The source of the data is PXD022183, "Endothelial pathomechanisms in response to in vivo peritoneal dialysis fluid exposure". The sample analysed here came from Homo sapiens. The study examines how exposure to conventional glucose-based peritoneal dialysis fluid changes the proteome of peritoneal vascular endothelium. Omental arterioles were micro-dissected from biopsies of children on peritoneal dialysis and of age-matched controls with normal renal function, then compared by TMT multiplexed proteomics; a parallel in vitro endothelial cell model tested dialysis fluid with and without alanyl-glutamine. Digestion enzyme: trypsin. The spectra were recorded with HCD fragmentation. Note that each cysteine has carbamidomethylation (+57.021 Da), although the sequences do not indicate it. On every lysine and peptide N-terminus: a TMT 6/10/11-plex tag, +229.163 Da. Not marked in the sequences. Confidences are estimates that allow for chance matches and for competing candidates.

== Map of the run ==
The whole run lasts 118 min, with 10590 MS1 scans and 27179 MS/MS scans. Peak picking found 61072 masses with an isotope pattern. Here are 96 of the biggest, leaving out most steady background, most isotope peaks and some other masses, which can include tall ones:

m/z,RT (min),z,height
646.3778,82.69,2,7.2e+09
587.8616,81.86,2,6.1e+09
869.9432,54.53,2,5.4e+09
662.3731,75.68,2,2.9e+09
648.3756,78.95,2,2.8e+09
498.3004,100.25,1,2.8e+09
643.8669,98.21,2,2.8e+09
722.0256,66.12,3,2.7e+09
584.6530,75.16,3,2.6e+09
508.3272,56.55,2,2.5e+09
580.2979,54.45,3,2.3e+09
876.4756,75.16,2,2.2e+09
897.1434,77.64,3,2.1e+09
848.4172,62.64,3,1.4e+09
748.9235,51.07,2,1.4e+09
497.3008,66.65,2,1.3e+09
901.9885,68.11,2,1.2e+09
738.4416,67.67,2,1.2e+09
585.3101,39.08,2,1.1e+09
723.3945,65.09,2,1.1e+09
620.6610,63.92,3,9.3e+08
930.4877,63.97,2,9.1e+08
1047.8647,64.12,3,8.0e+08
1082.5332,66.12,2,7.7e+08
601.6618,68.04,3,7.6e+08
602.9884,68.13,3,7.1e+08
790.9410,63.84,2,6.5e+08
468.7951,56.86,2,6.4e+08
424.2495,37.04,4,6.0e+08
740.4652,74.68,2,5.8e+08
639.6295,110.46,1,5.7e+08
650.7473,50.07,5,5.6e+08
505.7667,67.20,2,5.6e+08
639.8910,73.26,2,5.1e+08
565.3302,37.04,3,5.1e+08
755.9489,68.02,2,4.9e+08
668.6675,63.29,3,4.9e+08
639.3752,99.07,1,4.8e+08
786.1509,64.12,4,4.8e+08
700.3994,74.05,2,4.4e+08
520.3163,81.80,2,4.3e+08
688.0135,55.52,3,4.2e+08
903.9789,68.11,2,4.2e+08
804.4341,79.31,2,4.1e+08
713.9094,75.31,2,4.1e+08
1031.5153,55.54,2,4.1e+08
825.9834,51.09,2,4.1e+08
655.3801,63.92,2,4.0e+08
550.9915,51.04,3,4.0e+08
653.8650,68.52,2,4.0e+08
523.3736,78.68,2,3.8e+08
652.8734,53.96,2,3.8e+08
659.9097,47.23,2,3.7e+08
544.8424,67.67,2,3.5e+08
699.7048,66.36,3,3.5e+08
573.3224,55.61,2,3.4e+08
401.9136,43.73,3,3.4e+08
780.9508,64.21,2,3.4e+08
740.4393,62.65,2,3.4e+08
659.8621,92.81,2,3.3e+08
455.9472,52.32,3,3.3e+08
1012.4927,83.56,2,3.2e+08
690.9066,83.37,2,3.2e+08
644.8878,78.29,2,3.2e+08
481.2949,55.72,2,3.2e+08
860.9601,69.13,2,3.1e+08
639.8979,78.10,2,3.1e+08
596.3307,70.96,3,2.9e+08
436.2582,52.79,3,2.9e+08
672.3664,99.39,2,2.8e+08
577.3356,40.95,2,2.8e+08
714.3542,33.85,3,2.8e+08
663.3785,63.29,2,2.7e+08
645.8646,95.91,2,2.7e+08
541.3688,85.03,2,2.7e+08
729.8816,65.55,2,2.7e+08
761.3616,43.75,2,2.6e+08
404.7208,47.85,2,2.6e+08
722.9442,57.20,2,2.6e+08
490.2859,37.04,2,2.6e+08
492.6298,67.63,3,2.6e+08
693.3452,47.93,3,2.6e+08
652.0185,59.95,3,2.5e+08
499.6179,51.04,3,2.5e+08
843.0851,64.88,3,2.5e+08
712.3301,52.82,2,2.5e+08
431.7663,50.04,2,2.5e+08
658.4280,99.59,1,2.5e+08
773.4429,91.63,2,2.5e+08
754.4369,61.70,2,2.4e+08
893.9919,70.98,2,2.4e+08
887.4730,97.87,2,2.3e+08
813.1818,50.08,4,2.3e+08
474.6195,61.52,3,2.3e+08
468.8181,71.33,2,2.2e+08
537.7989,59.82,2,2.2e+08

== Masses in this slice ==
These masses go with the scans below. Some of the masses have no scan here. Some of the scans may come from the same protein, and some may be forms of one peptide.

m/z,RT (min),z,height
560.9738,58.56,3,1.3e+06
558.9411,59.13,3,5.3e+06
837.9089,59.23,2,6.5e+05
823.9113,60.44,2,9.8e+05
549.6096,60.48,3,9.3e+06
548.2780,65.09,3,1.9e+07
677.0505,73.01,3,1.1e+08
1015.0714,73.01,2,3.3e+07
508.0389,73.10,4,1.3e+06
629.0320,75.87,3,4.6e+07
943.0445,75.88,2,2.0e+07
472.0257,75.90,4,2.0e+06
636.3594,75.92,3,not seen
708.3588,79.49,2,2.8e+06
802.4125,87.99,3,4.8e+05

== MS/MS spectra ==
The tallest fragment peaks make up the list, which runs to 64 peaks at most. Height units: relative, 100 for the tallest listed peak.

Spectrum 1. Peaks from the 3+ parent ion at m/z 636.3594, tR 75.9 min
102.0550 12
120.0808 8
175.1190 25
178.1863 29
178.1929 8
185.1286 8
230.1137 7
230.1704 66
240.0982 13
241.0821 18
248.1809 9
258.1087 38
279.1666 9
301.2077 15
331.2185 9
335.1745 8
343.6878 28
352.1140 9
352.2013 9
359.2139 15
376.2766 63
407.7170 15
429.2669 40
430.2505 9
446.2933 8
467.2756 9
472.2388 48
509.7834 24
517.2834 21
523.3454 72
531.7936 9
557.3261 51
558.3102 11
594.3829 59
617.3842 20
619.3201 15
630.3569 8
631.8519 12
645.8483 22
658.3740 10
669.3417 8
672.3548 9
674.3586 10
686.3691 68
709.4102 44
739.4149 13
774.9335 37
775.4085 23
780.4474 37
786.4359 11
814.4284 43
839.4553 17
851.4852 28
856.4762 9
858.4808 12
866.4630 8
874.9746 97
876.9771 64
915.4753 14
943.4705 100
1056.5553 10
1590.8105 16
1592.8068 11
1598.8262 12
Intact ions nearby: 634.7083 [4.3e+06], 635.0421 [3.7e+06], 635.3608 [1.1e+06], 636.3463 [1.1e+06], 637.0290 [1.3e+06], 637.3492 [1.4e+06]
Top hit: EAGAGGLAIAVEGPSK with a sodium ion in place of a proton (+21.982 Da) (unlocalised) 40%
Source protein: Filamin-A (FLNA, P21333), if the peptide is right
Assigned peaks: 102.0550 [immonium E]; 230.1704 [cleaved tag]; 331.2185 [a1]; 359.2139 [b1]; 376.2766 [y1]; 430.2505 [b2]; 558.3102 [b4]; 617.3842 [y4]; 630.3569 [prec-H2O^3+]; 672.3548 [b6]; 739.4149 [y14^2+]; 774.9335 [y15^2+]; 856.4762 [b8]

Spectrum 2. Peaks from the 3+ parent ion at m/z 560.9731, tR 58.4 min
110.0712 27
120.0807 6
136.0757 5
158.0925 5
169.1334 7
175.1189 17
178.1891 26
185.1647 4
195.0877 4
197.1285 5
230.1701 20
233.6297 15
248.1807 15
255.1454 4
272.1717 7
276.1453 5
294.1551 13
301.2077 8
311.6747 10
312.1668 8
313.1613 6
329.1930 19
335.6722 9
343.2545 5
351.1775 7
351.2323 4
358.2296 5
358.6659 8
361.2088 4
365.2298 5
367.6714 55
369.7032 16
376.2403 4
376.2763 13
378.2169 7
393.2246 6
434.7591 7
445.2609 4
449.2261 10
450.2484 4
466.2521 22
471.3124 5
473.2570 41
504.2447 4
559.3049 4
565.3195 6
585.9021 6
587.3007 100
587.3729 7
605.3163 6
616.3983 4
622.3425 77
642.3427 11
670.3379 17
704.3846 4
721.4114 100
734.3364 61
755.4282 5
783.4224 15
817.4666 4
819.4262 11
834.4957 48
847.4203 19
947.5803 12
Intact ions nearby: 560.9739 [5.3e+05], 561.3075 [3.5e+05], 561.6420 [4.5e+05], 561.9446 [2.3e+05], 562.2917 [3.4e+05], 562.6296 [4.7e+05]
Top hit: AGN(deam)NM(ox)LLVGVHGPR 99%
Source protein: Filamin-A (FLNA, P21333)
Assigned peaks: 110.0712 [immonium H]; 158.0925 [y1-NH3]; 175.1189 [y1]; 195.0877 [int HG]; 230.1701 [cleaved tag]; 233.6297 [y4^2+]; 255.1454 [y2-NH3]; 272.1717 [y2]; 294.1551 [int GVH]; 301.2077 [b1]; 311.6747 [y6^2+]; 312.1668 [y3-NH3]; 329.1930 [y3]; 351.1775 [int GVHG]; 358.2296 [b2]; 361.2088 [y7^2+]; 393.2246 [int VGVH]; 445.2609 [a3]; 449.2261 [y4-NH3]; 466.2521 [y4]; 473.2570 [b3]; 559.3049 [a4]; 565.3195 [y5]; 587.3007 [b4]; 605.3163 [y6-NH3]; 622.3425 [y6]; 670.3379 [b5-CH4SO]; 704.3846 [y7-NH3]; 721.4114 [y7]; 734.3364 [b5]; 783.4224 [b6-CH4SO]; 817.4666 [y8-NH3]; 819.4262 [a6]; 834.4957 [y8]; 847.4203 [b6]; 947.5803 [y9]

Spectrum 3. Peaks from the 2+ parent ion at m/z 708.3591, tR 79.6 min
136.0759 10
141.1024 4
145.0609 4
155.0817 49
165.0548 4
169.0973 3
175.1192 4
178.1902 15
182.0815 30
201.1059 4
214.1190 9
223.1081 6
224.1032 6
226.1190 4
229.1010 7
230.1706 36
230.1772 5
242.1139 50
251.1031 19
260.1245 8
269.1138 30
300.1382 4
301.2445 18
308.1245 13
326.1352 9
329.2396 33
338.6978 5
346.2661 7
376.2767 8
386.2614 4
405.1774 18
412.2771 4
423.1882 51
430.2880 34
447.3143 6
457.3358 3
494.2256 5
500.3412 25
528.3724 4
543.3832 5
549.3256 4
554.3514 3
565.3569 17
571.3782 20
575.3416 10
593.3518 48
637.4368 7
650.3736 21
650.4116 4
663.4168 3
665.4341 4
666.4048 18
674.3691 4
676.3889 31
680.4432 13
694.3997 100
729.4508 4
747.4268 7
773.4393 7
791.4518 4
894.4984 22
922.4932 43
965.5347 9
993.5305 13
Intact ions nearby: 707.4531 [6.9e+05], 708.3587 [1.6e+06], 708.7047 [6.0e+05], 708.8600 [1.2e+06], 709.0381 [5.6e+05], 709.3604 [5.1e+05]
Top hit: VTYTPMAPGSY 99%
Source protein: Filamin-A (FLNA, P21333)
Assigned peaks: 136.0759 [immonium Y]; 141.1024 [int AP-CO]; 145.0609 [int GS]; 155.0817 [int PG]; 169.0973 [int AP]; 182.0815 [y1]; 201.1059 [int PM-CO]; 224.1032 [int PGS-H2O]; 226.1190 [int APG]; 229.1010 [int PM]; 230.1706 [cleaved tag]; 242.1139 [int PGS]; 251.1031 [y2-H2O]; 269.1138 [y2]; 300.1382 [int PMA]; 301.2445 [a1]; 308.1245 [y3-H2O]; 326.1352 [y3]; 329.2396 [b1]; 405.1774 [y4-H2O]; 412.2771 [b2-H2O]; 423.1882 [y4]; 430.2880 [b2]; 494.2256 [y5]; 565.3569 [a3]; 575.3416 [b3-H2O]; 593.3518 [b3]; 666.4048 [a4]; 676.3889 [b4-H2O]; 694.3997 [b4]; 773.4393 [b5-H2O]; 791.4518 [b5]; 894.4984 [a6]; 922.4932 [b6]; 965.5347 [a7]; 993.5305 [b7]

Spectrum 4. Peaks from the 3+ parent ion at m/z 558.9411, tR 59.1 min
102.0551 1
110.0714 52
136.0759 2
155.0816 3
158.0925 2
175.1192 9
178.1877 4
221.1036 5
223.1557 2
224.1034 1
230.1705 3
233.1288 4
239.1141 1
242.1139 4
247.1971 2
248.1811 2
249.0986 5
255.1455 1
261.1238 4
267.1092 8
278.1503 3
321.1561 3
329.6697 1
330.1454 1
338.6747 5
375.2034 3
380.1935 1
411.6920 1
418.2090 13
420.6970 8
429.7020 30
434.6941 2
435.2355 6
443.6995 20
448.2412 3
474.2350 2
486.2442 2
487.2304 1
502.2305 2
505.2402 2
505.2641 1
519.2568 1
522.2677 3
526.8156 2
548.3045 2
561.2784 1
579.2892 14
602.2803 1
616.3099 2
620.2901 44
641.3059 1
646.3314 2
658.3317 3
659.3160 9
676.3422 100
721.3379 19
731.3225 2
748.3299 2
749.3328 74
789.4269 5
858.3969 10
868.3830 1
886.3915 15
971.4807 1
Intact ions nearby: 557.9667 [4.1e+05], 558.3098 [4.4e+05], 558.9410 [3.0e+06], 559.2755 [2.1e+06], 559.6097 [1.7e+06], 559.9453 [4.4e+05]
Top hit: W(diox)GDEHIPGSPYR 90%
Source protein: Filamin-A (FLNA, P21333)
Assigned peaks: 102.0551 [immonium E]; 110.0714 [immonium H]; 136.0759 [immonium Y]; 155.0816 [int PG]; 158.0925 [y1-NH3]; 175.1192 [y1]; 224.1034 [int PGS-H2O]; 230.1705 [cleaved tag]; 233.1288 [int PY-CO]; 239.1141 [int EH-CO]; 242.1139 [int PGS]; 249.0986 [int EH-H2O]; 261.1238 [int PY]; 267.1092 [int EH]; 321.1561 [y2-NH3]; 329.6697 [y6-H2O^2+]; 338.6747 [y6^2+]; 380.1935 [int EHI]; 418.2090 [y3-NH3]; 434.6941 [b5-H2O^2+]; 435.2355 [y3]; 443.6995 [b5^2+]; 448.2412 [b1]; 502.2305 [int PGSPY]; 505.2402 [y4-NH3]; 505.2641 [b2]; 522.2677 [y4]; 561.2784 [y5-H2O]; 579.2892 [y5]; 602.2803 [b3-H2O]; 620.2901 [b3]; 658.3317 [y6-H2O]; 659.3160 [y6-NH3]; 676.3422 [y6]; 721.3379 [a4]; 731.3225 [b4-H2O]; 749.3328 [b4]; 789.4269 [y7]; 858.3969 [a5]; 868.3830 [b5-H2O]; 886.3915 [b5]

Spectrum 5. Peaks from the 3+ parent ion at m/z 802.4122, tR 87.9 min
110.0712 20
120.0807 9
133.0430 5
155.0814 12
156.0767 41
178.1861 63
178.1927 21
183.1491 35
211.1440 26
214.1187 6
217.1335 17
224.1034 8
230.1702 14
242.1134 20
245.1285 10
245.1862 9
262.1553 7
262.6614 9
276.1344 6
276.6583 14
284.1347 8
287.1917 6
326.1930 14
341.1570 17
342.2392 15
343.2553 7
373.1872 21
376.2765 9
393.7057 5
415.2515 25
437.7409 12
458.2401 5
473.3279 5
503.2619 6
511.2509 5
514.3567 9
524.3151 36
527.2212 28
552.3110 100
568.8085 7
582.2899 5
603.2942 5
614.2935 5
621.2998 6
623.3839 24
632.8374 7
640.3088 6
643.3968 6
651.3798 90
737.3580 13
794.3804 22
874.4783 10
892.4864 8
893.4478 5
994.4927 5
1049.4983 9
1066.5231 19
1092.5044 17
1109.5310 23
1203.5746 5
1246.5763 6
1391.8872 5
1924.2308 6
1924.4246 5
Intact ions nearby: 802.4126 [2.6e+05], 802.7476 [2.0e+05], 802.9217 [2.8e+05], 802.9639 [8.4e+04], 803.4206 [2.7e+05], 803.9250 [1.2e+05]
Top hit: GQHVPGSPFQFTVGPLGEGGAH 99%
Source protein: Filamin-A (FLNA, P21333) (or a close relative)
Assigned peaks: 110.0712 [immonium H]; 120.0807 [immonium F]; 155.0814 [int PG]; 156.0767 [y1]; 183.1491 [int PL-CO]; 211.1440 [int PL]; 217.1335 [int PF-CO]; 224.1034 [int PGS-H2O]; 230.1702 [cleaved tag]; 242.1134 [int PGS]; 245.1285 [int PF]; 276.1344 [int FQ]; 276.6583 [b3^2+]; 284.1347 [y3]; 287.1917 [b1]; 326.1930 [b4^2+]; 341.1570 [y4]; 373.1872 [int PFQ]; 415.2515 [b2]; 437.7409 [b7-H2O^2+]; 511.2509 [int PLGEGG]; 524.3151 [a3]; 527.2212 [y6]; 552.3110 [b3]; 568.8085 [b9^2+]; 614.2935 [int PGSPFQ]; 621.2998 [int PFQFT]; 623.3839 [a4]; 632.8374 [b10^2+]; 640.3088 [y7]; 651.3798 [b4]; 737.3580 [y8]; 794.3804 [y9]; 874.4783 [b7-H2O]; 892.4864 [b7]; 893.4478 [y10]; 994.4927 [y11]

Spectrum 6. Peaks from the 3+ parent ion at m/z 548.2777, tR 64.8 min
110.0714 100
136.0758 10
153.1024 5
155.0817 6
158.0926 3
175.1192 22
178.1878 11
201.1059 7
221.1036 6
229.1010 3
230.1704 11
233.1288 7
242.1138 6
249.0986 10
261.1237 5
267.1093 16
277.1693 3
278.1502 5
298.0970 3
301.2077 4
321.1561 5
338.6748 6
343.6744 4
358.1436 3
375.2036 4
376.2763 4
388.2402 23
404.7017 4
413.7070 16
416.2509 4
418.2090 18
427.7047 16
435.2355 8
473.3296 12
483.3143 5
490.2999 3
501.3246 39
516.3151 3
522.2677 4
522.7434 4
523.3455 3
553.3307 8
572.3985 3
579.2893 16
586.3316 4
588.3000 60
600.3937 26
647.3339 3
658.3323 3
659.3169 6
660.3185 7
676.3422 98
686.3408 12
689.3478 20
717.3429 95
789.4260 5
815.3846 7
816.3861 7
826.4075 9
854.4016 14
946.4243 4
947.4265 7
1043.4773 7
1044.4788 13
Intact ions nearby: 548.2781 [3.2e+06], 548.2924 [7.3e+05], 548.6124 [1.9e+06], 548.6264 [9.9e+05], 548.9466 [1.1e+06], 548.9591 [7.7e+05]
Compared with scan 4, the neutral mass is about 31.99 Da lighter. Recurring here: scan 4's y1, y3, y4, y5, y6, y6^2+ and y7. Moved by the same mass, divided by the ion's charge: that scan's b1 to 416.2509, b3 to 588.3000, b4 to 717.3429, b5 to 854.4016, b5^2+ to 427.7047.
Top hit: WGDEHIPGSPYR 99%
Source protein: Filamin-A (FLNA, P21333)
Assigned peaks: 110.0714 [immonium H]; 136.0758 [immonium Y]; 155.0817 [int PG]; 158.0926 [y1-NH3]; 175.1192 [y1]; 230.1704 [cleaved tag]; 233.1288 [int PY-CO]; 242.1138 [int PGS]; 249.0986 [int EH-H2O]; 261.1237 [int PY]; 267.1093 [int EH]; 321.1561 [y2-NH3]; 338.6748 [y6^2+]; 416.2509 [b1]; 418.2090 [y3-NH3]; 427.7047 [b5^2+]; 435.2355 [y3]; 522.2677 [y4]; 579.2893 [y5]; 588.3000 [b3]; 658.3323 [y6-H2O]; 659.3169 [y6-NH3]; 676.3422 [y6]; 689.3478 [a4]; 717.3429 [b4]; 789.4260 [y7]; 826.4075 [a5]; 854.4016 [b5]

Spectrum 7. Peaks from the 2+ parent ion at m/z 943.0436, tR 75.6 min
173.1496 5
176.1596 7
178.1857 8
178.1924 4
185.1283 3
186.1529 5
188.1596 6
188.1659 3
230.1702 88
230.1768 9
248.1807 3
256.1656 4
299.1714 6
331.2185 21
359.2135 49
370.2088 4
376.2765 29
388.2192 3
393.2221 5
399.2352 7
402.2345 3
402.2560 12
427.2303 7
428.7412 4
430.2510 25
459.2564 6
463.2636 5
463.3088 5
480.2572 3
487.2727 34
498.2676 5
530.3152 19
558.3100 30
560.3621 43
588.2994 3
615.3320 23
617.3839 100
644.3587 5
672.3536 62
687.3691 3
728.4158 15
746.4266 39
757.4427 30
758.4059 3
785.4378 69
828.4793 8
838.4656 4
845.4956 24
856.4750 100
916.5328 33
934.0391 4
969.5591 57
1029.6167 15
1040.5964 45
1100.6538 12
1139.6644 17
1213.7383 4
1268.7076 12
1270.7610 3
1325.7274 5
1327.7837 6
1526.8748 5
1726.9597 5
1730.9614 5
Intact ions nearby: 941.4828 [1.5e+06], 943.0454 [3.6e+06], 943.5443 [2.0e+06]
Top hit: EAGAGGLAIAVEGPSK 99%
Source protein: Filamin-A (FLNA, P21333)
Assigned peaks: 185.1283 [int LA]; 230.1702 [cleaved tag]; 256.1656 [int AIA]; 299.1714 [int AGGL]; 331.2185 [a1]; 359.2135 [b1]; 376.2765 [y1]; 402.2560 [a2]; 430.2510 [b2]; 463.3088 [y2]; 487.2727 [b3]; 530.3152 [a4]; 558.3100 [b4]; 560.3621 [y3]; 615.3320 [b5]; 617.3839 [y4]; 644.3587 [a6]; 672.3536 [b6]; 746.4266 [y5]; 757.4427 [a7]; 785.4378 [b7]; 828.4793 [a8]; 838.4656 [b8-H2O]; 845.4956 [y6]; 856.4750 [b8]; 916.5328 [y7]; 934.0391 [prec-H2O^2+]; 969.5591 [b9]; 1029.6167 [y8]; 1040.5964 [b10]; 1100.6538 [y9]; 1139.6644 [b11]; 1213.7383 [y10]; 1268.7076 [b12]; 1270.7610 [y11]; 1325.7274 [b13]; 1327.7837 [y12]; 1526.8748 [y15]

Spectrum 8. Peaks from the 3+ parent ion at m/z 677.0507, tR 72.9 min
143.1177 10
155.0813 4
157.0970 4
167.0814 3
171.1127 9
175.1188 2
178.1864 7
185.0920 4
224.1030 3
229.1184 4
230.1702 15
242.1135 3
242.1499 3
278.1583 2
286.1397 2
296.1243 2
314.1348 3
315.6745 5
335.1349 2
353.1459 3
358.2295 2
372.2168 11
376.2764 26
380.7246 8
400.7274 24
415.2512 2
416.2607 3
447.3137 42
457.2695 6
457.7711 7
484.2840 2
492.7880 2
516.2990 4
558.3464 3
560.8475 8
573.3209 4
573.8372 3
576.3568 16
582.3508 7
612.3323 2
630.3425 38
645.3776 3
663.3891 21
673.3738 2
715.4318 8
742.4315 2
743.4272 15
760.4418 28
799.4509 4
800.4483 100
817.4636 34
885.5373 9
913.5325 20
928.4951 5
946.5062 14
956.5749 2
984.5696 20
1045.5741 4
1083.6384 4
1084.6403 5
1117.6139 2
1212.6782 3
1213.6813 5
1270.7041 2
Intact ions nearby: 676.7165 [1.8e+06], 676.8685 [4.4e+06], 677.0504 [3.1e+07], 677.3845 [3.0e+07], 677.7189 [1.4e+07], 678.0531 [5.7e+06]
Top hit: GAGTGGLGLAVEGPSEAK 99%
Source protein: Filamin-A (FLNA, P21333)
Assigned peaks: 143.1177 [int GL-CO]; 155.0813 [int GP]; 157.0970 [int PS-CO]; 167.0814 [int PS-H2O]; 171.1127 [int GL]; 185.0920 [int PS]; 224.1030 [int GPS-H2O]; 229.1184 [int VE]; 230.1702 [cleaved tag]; 242.1135 [int GPS]; 242.1499 [int GLA]; 286.1397 [int VEG]; 296.1243 [int PSE-H2O]; 314.1348 [int PSE]; 358.2295 [b2]; 376.2764 [y1]; 380.7246 [y5^2+]; 415.2512 [b3]; 447.3137 [y2]; 516.2990 [b4]; 558.3464 [y3-H2O]; 573.3209 [b5]; 576.3568 [y3]; 612.3323 [b6-H2O]; 630.3425 [b6]; 645.3776 [y4-H2O]; 663.3891 [y4]; 715.4318 [a7]; 742.4315 [y5-H2O]; 743.4272 [b7]; 760.4418 [y5]; 799.4509 [y6-H2O]; 800.4483 [b8]; 817.4636 [y6]; 885.5373 [a9]; 913.5325 [b9]; 928.4951 [y7-H2O]; 946.5062 [y7]; 956.5749 [a10]; 984.5696 [b10]; 1045.5741 [y8]; 1083.6384 [b11]; 1084.6403 [b11 M+1]; 1212.6782 [b12]

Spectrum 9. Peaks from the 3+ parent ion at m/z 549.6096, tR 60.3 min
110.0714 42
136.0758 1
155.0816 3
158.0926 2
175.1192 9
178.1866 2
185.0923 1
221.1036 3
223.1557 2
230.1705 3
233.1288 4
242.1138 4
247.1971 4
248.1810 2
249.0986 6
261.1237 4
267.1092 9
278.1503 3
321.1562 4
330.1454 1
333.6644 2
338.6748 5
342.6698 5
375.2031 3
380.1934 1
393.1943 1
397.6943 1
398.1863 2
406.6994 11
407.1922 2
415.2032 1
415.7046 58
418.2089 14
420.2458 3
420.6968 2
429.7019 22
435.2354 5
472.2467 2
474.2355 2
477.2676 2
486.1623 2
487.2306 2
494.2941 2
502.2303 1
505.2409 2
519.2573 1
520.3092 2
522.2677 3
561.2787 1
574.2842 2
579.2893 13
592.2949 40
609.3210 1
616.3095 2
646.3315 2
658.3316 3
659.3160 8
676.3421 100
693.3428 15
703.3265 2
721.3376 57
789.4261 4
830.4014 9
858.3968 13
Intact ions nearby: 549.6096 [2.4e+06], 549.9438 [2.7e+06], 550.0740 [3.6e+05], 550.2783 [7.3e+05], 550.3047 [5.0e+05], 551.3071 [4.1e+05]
Against scan 6, this peptide measures about 4.00 Da heavier. Recurring here: that scan's y1, y3, y4, y5, y6, y6^2+ and y7. Shifted by that mass, divided by the ion's charge: that scan's b1 to 420.2458, b3 to 592.2949, b4 to 721.3376, b5 to 858.3968, b5^2+ to 429.7019.
Top hit: W(kyn)GDEHIPGSPYR 90%
Source protein: Filamin-A (FLNA, P21333)
Assigned peaks: 110.0714 [immonium H]; 136.0758 [immonium Y]; 155.0816 [int PG]; 158.0926 [y1-NH3]; 175.1192 [y1]; 185.0923 [int SP]; 230.1705 [cleaved tag]; 233.1288 [int PY-CO]; 242.1138 [int PGS]; 249.0986 [int EH-H2O]; 261.1237 [int PY]; 267.1092 [int EH]; 321.1562 [y2-NH3]; 338.6748 [y6^2+]; 380.1934 [int EHI]; 418.2089 [y3-NH3]; 420.2458 [b1]; 420.6968 [b5-H2O^2+]; 429.7019 [b5^2+]; 435.2354 [y3]; 477.2676 [b2]; 502.2303 [int PGSPY]; 505.2409 [y4-NH3]; 519.2573 [y9-H2O^2+]; 522.2677 [y4]; 561.2787 [y5-H2O]; 574.2842 [b3-H2O]; 579.2893 [y5]; 592.2949 [b3]; 658.3316 [y6-H2O]; 659.3160 [y6-NH3]; 676.3421 [y6]; 693.3428 [a4]; 703.3265 [b4-H2O]; 721.3376 [b4]; 789.4261 [y7]; 830.4014 [a5]; 858.3968 [b5]

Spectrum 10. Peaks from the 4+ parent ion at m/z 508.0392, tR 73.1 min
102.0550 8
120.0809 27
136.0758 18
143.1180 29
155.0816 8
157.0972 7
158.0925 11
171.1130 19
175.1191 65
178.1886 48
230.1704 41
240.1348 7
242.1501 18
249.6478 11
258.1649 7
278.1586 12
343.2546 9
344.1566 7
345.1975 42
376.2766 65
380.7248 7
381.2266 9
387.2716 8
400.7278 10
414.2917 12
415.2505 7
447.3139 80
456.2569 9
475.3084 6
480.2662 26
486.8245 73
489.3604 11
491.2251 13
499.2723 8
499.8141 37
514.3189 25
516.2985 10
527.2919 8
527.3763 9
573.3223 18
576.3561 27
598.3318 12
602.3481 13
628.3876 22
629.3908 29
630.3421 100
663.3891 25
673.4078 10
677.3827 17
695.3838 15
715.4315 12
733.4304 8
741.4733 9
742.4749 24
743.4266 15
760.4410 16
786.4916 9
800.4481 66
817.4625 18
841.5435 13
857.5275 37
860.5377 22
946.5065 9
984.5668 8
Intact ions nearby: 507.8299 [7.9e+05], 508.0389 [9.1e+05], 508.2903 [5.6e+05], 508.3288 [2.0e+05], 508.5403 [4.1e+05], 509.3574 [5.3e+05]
The same neutral mass as scan 8, at another charge and at about the same time. Recurring here: scan 8's y1, y2, y3, y4, y5, y5^2+, y6 and y7.
Top hit: GAGTGGLGLAVEGPSEAK 99%
Source protein: Filamin-A (FLNA, P21333)
Assigned peaks: 102.0550 [immonium E]; 230.1704 [cleaved tag]; 242.1501 [int GLA]; 376.2766 [y1]; 380.7248 [y5^2+]; 415.2505 [b3]; 447.3139 [y2]; 516.2985 [b4]; 573.3223 [b5]; 576.3561 [y3]; 602.3481 [a6]; 630.3421 [b6]; 663.3891 [y4]; 715.4315 [a7]; 743.4266 [b7]; 760.4410 [y5]; 800.4481 [b8]; 817.4625 [y6]; 946.5065 [y7]; 984.5668 [b10]

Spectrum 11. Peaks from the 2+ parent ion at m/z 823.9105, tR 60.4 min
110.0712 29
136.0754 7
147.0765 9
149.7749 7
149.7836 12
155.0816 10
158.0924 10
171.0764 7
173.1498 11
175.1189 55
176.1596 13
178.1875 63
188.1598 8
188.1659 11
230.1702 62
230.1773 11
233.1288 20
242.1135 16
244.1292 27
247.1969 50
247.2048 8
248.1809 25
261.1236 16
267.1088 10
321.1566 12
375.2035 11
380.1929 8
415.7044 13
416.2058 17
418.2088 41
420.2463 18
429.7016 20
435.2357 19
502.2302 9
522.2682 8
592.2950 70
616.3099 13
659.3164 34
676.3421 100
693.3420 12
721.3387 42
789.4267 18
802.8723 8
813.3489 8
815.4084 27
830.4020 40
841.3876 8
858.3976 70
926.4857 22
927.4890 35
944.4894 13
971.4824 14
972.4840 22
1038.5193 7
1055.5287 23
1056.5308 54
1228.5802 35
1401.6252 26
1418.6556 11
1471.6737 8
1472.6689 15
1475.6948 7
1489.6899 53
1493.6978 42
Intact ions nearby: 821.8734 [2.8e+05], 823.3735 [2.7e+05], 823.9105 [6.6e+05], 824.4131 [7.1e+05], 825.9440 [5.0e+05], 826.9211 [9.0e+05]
The same neutral mass as scan 9, in a different charge state and at about the same time. Recurring here: that scan's b3, b4, b5, y1, y3, y4, y6 and y7.
Top hit: W(kyn)GDEHIPGSPYR 90%
Source protein: Filamin-A (FLNA, P21333)
Assigned peaks: 110.0712 [immonium H]; 136.0754 [immonium Y]; 155.0816 [int PG]; 158.0924 [y1-NH3]; 175.1189 [y1]; 230.1702 [cleaved tag]; 233.1288 [int PY-CO]; 242.1135 [int PGS]; 261.1236 [int PY]; 267.1088 [int EH]; 321.1566 [y2-NH3]; 380.1929 [int EHI]; 418.2088 [y3-NH3]; 420.2463 [b1]; 435.2357 [y3]; 502.2302 [int PGSPY]; 522.2682 [y4]; 592.2950 [b3]; 659.3164 [y6-NH3]; 676.3421 [y6]; 693.3420 [a4]; 721.3387 [b4]; 789.4267 [y7]; 830.4020 [a5]; 858.3976 [b5]; 926.4857 [y8]; 971.4824 [b6]; 1055.5287 [y9]

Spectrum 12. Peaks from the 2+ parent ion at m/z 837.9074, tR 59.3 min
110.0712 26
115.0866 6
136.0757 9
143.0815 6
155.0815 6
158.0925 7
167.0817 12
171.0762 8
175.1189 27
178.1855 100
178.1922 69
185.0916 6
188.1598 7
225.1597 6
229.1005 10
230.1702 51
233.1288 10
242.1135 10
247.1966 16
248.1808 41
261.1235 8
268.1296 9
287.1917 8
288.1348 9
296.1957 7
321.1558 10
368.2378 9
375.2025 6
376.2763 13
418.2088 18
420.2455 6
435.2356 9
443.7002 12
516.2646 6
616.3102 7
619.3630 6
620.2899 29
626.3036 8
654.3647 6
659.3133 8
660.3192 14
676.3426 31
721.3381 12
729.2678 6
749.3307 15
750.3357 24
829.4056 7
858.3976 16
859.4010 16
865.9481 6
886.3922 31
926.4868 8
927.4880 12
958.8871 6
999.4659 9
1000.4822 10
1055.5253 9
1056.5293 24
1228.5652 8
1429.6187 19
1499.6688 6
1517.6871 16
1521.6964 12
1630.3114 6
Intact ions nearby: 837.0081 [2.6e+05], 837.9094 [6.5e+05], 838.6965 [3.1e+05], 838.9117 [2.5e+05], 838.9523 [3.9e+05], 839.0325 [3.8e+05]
The same neutral mass as scan 4, in a different charge state and at about the same time. Recurring here: that scan's b3, b4, b5, y1, y3 and y6.
Top hit: W(diox)GDEHIPGSPYR 85%
Source protein: Filamin-A (FLNA, P21333)
Assigned peaks: 110.0712 [immonium H]; 136.0757 [immonium Y]; 158.0925 [y1-NH3]; 175.1189 [y1]; 230.1702 [cleaved tag]; 242.1135 [int PGS]; 321.1558 [y2-NH3]; 418.2088 [y3-NH3]; 420.2455 [a1]; 435.2356 [y3]; 620.2899 [b3]; 659.3133 [y6-NH3]; 660.3192 [b10-H2O^2+]; 676.3426 [y6]; 721.3381 [a4]; 749.3307 [b4]; 858.3976 [a5]; 859.4010 [a5 M+1]; 886.3922 [b5]; 926.4868 [y8]; 999.4659 [b6]; 1055.5253 [y9]

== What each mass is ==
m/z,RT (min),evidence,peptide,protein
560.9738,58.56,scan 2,AGN(deam)NM(ox)LLVGVHGPR,FLNA
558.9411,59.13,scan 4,W(diox)GDEHIPGSPYR,FLNA
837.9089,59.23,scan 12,W(diox)GDEHIPGSPYR,FLNA
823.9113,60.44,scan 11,W(kyn)GDEHIPGSPYR,FLNA
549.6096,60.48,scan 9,W(kyn)GDEHIPGSPYR,FLNA
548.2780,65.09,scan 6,WGDEHIPGSPYR,FLNA
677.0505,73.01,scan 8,GAGTGGLGLAVEGPSEAK,FLNA
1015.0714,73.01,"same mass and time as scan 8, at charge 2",GAGTGGLGLAVEGPSEAK,FLNA
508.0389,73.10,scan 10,GAGTGGLGLAVEGPSEAK,FLNA
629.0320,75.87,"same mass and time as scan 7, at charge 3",EAGAGGLAIAVEGPSK,FLNA
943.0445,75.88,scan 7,EAGAGGLAIAVEGPSK,FLNA
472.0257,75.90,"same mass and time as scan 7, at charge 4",EAGAGGLAIAVEGPSK,FLNA
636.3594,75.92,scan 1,EAGAGGLAIAVEGPSK with a sodium ion in place of a proton (+21.982 Da); the site is not settled (only a guess),"FLNA, if the peptide is right"
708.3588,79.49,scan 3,VTYTPMAPGSY,FLNA
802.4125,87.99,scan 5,GQHVPGSPFQFTVGPLGEGGAH,FLNA (or a close relative)

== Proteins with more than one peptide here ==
- Scans 2, 3, 4, 5, 6, 7, 8, 9, 10, 11 and 12: 6 peptides of Filamin-A (FLNA, P21333). These scans cover residues 1382-1399, 2218-2239, 2265-2280, 2485-2495, 2585-2598 and 2632-2643 of its 2647 residues. 1 of the peptides could also come from a close relative. Scan 1 may belong here too.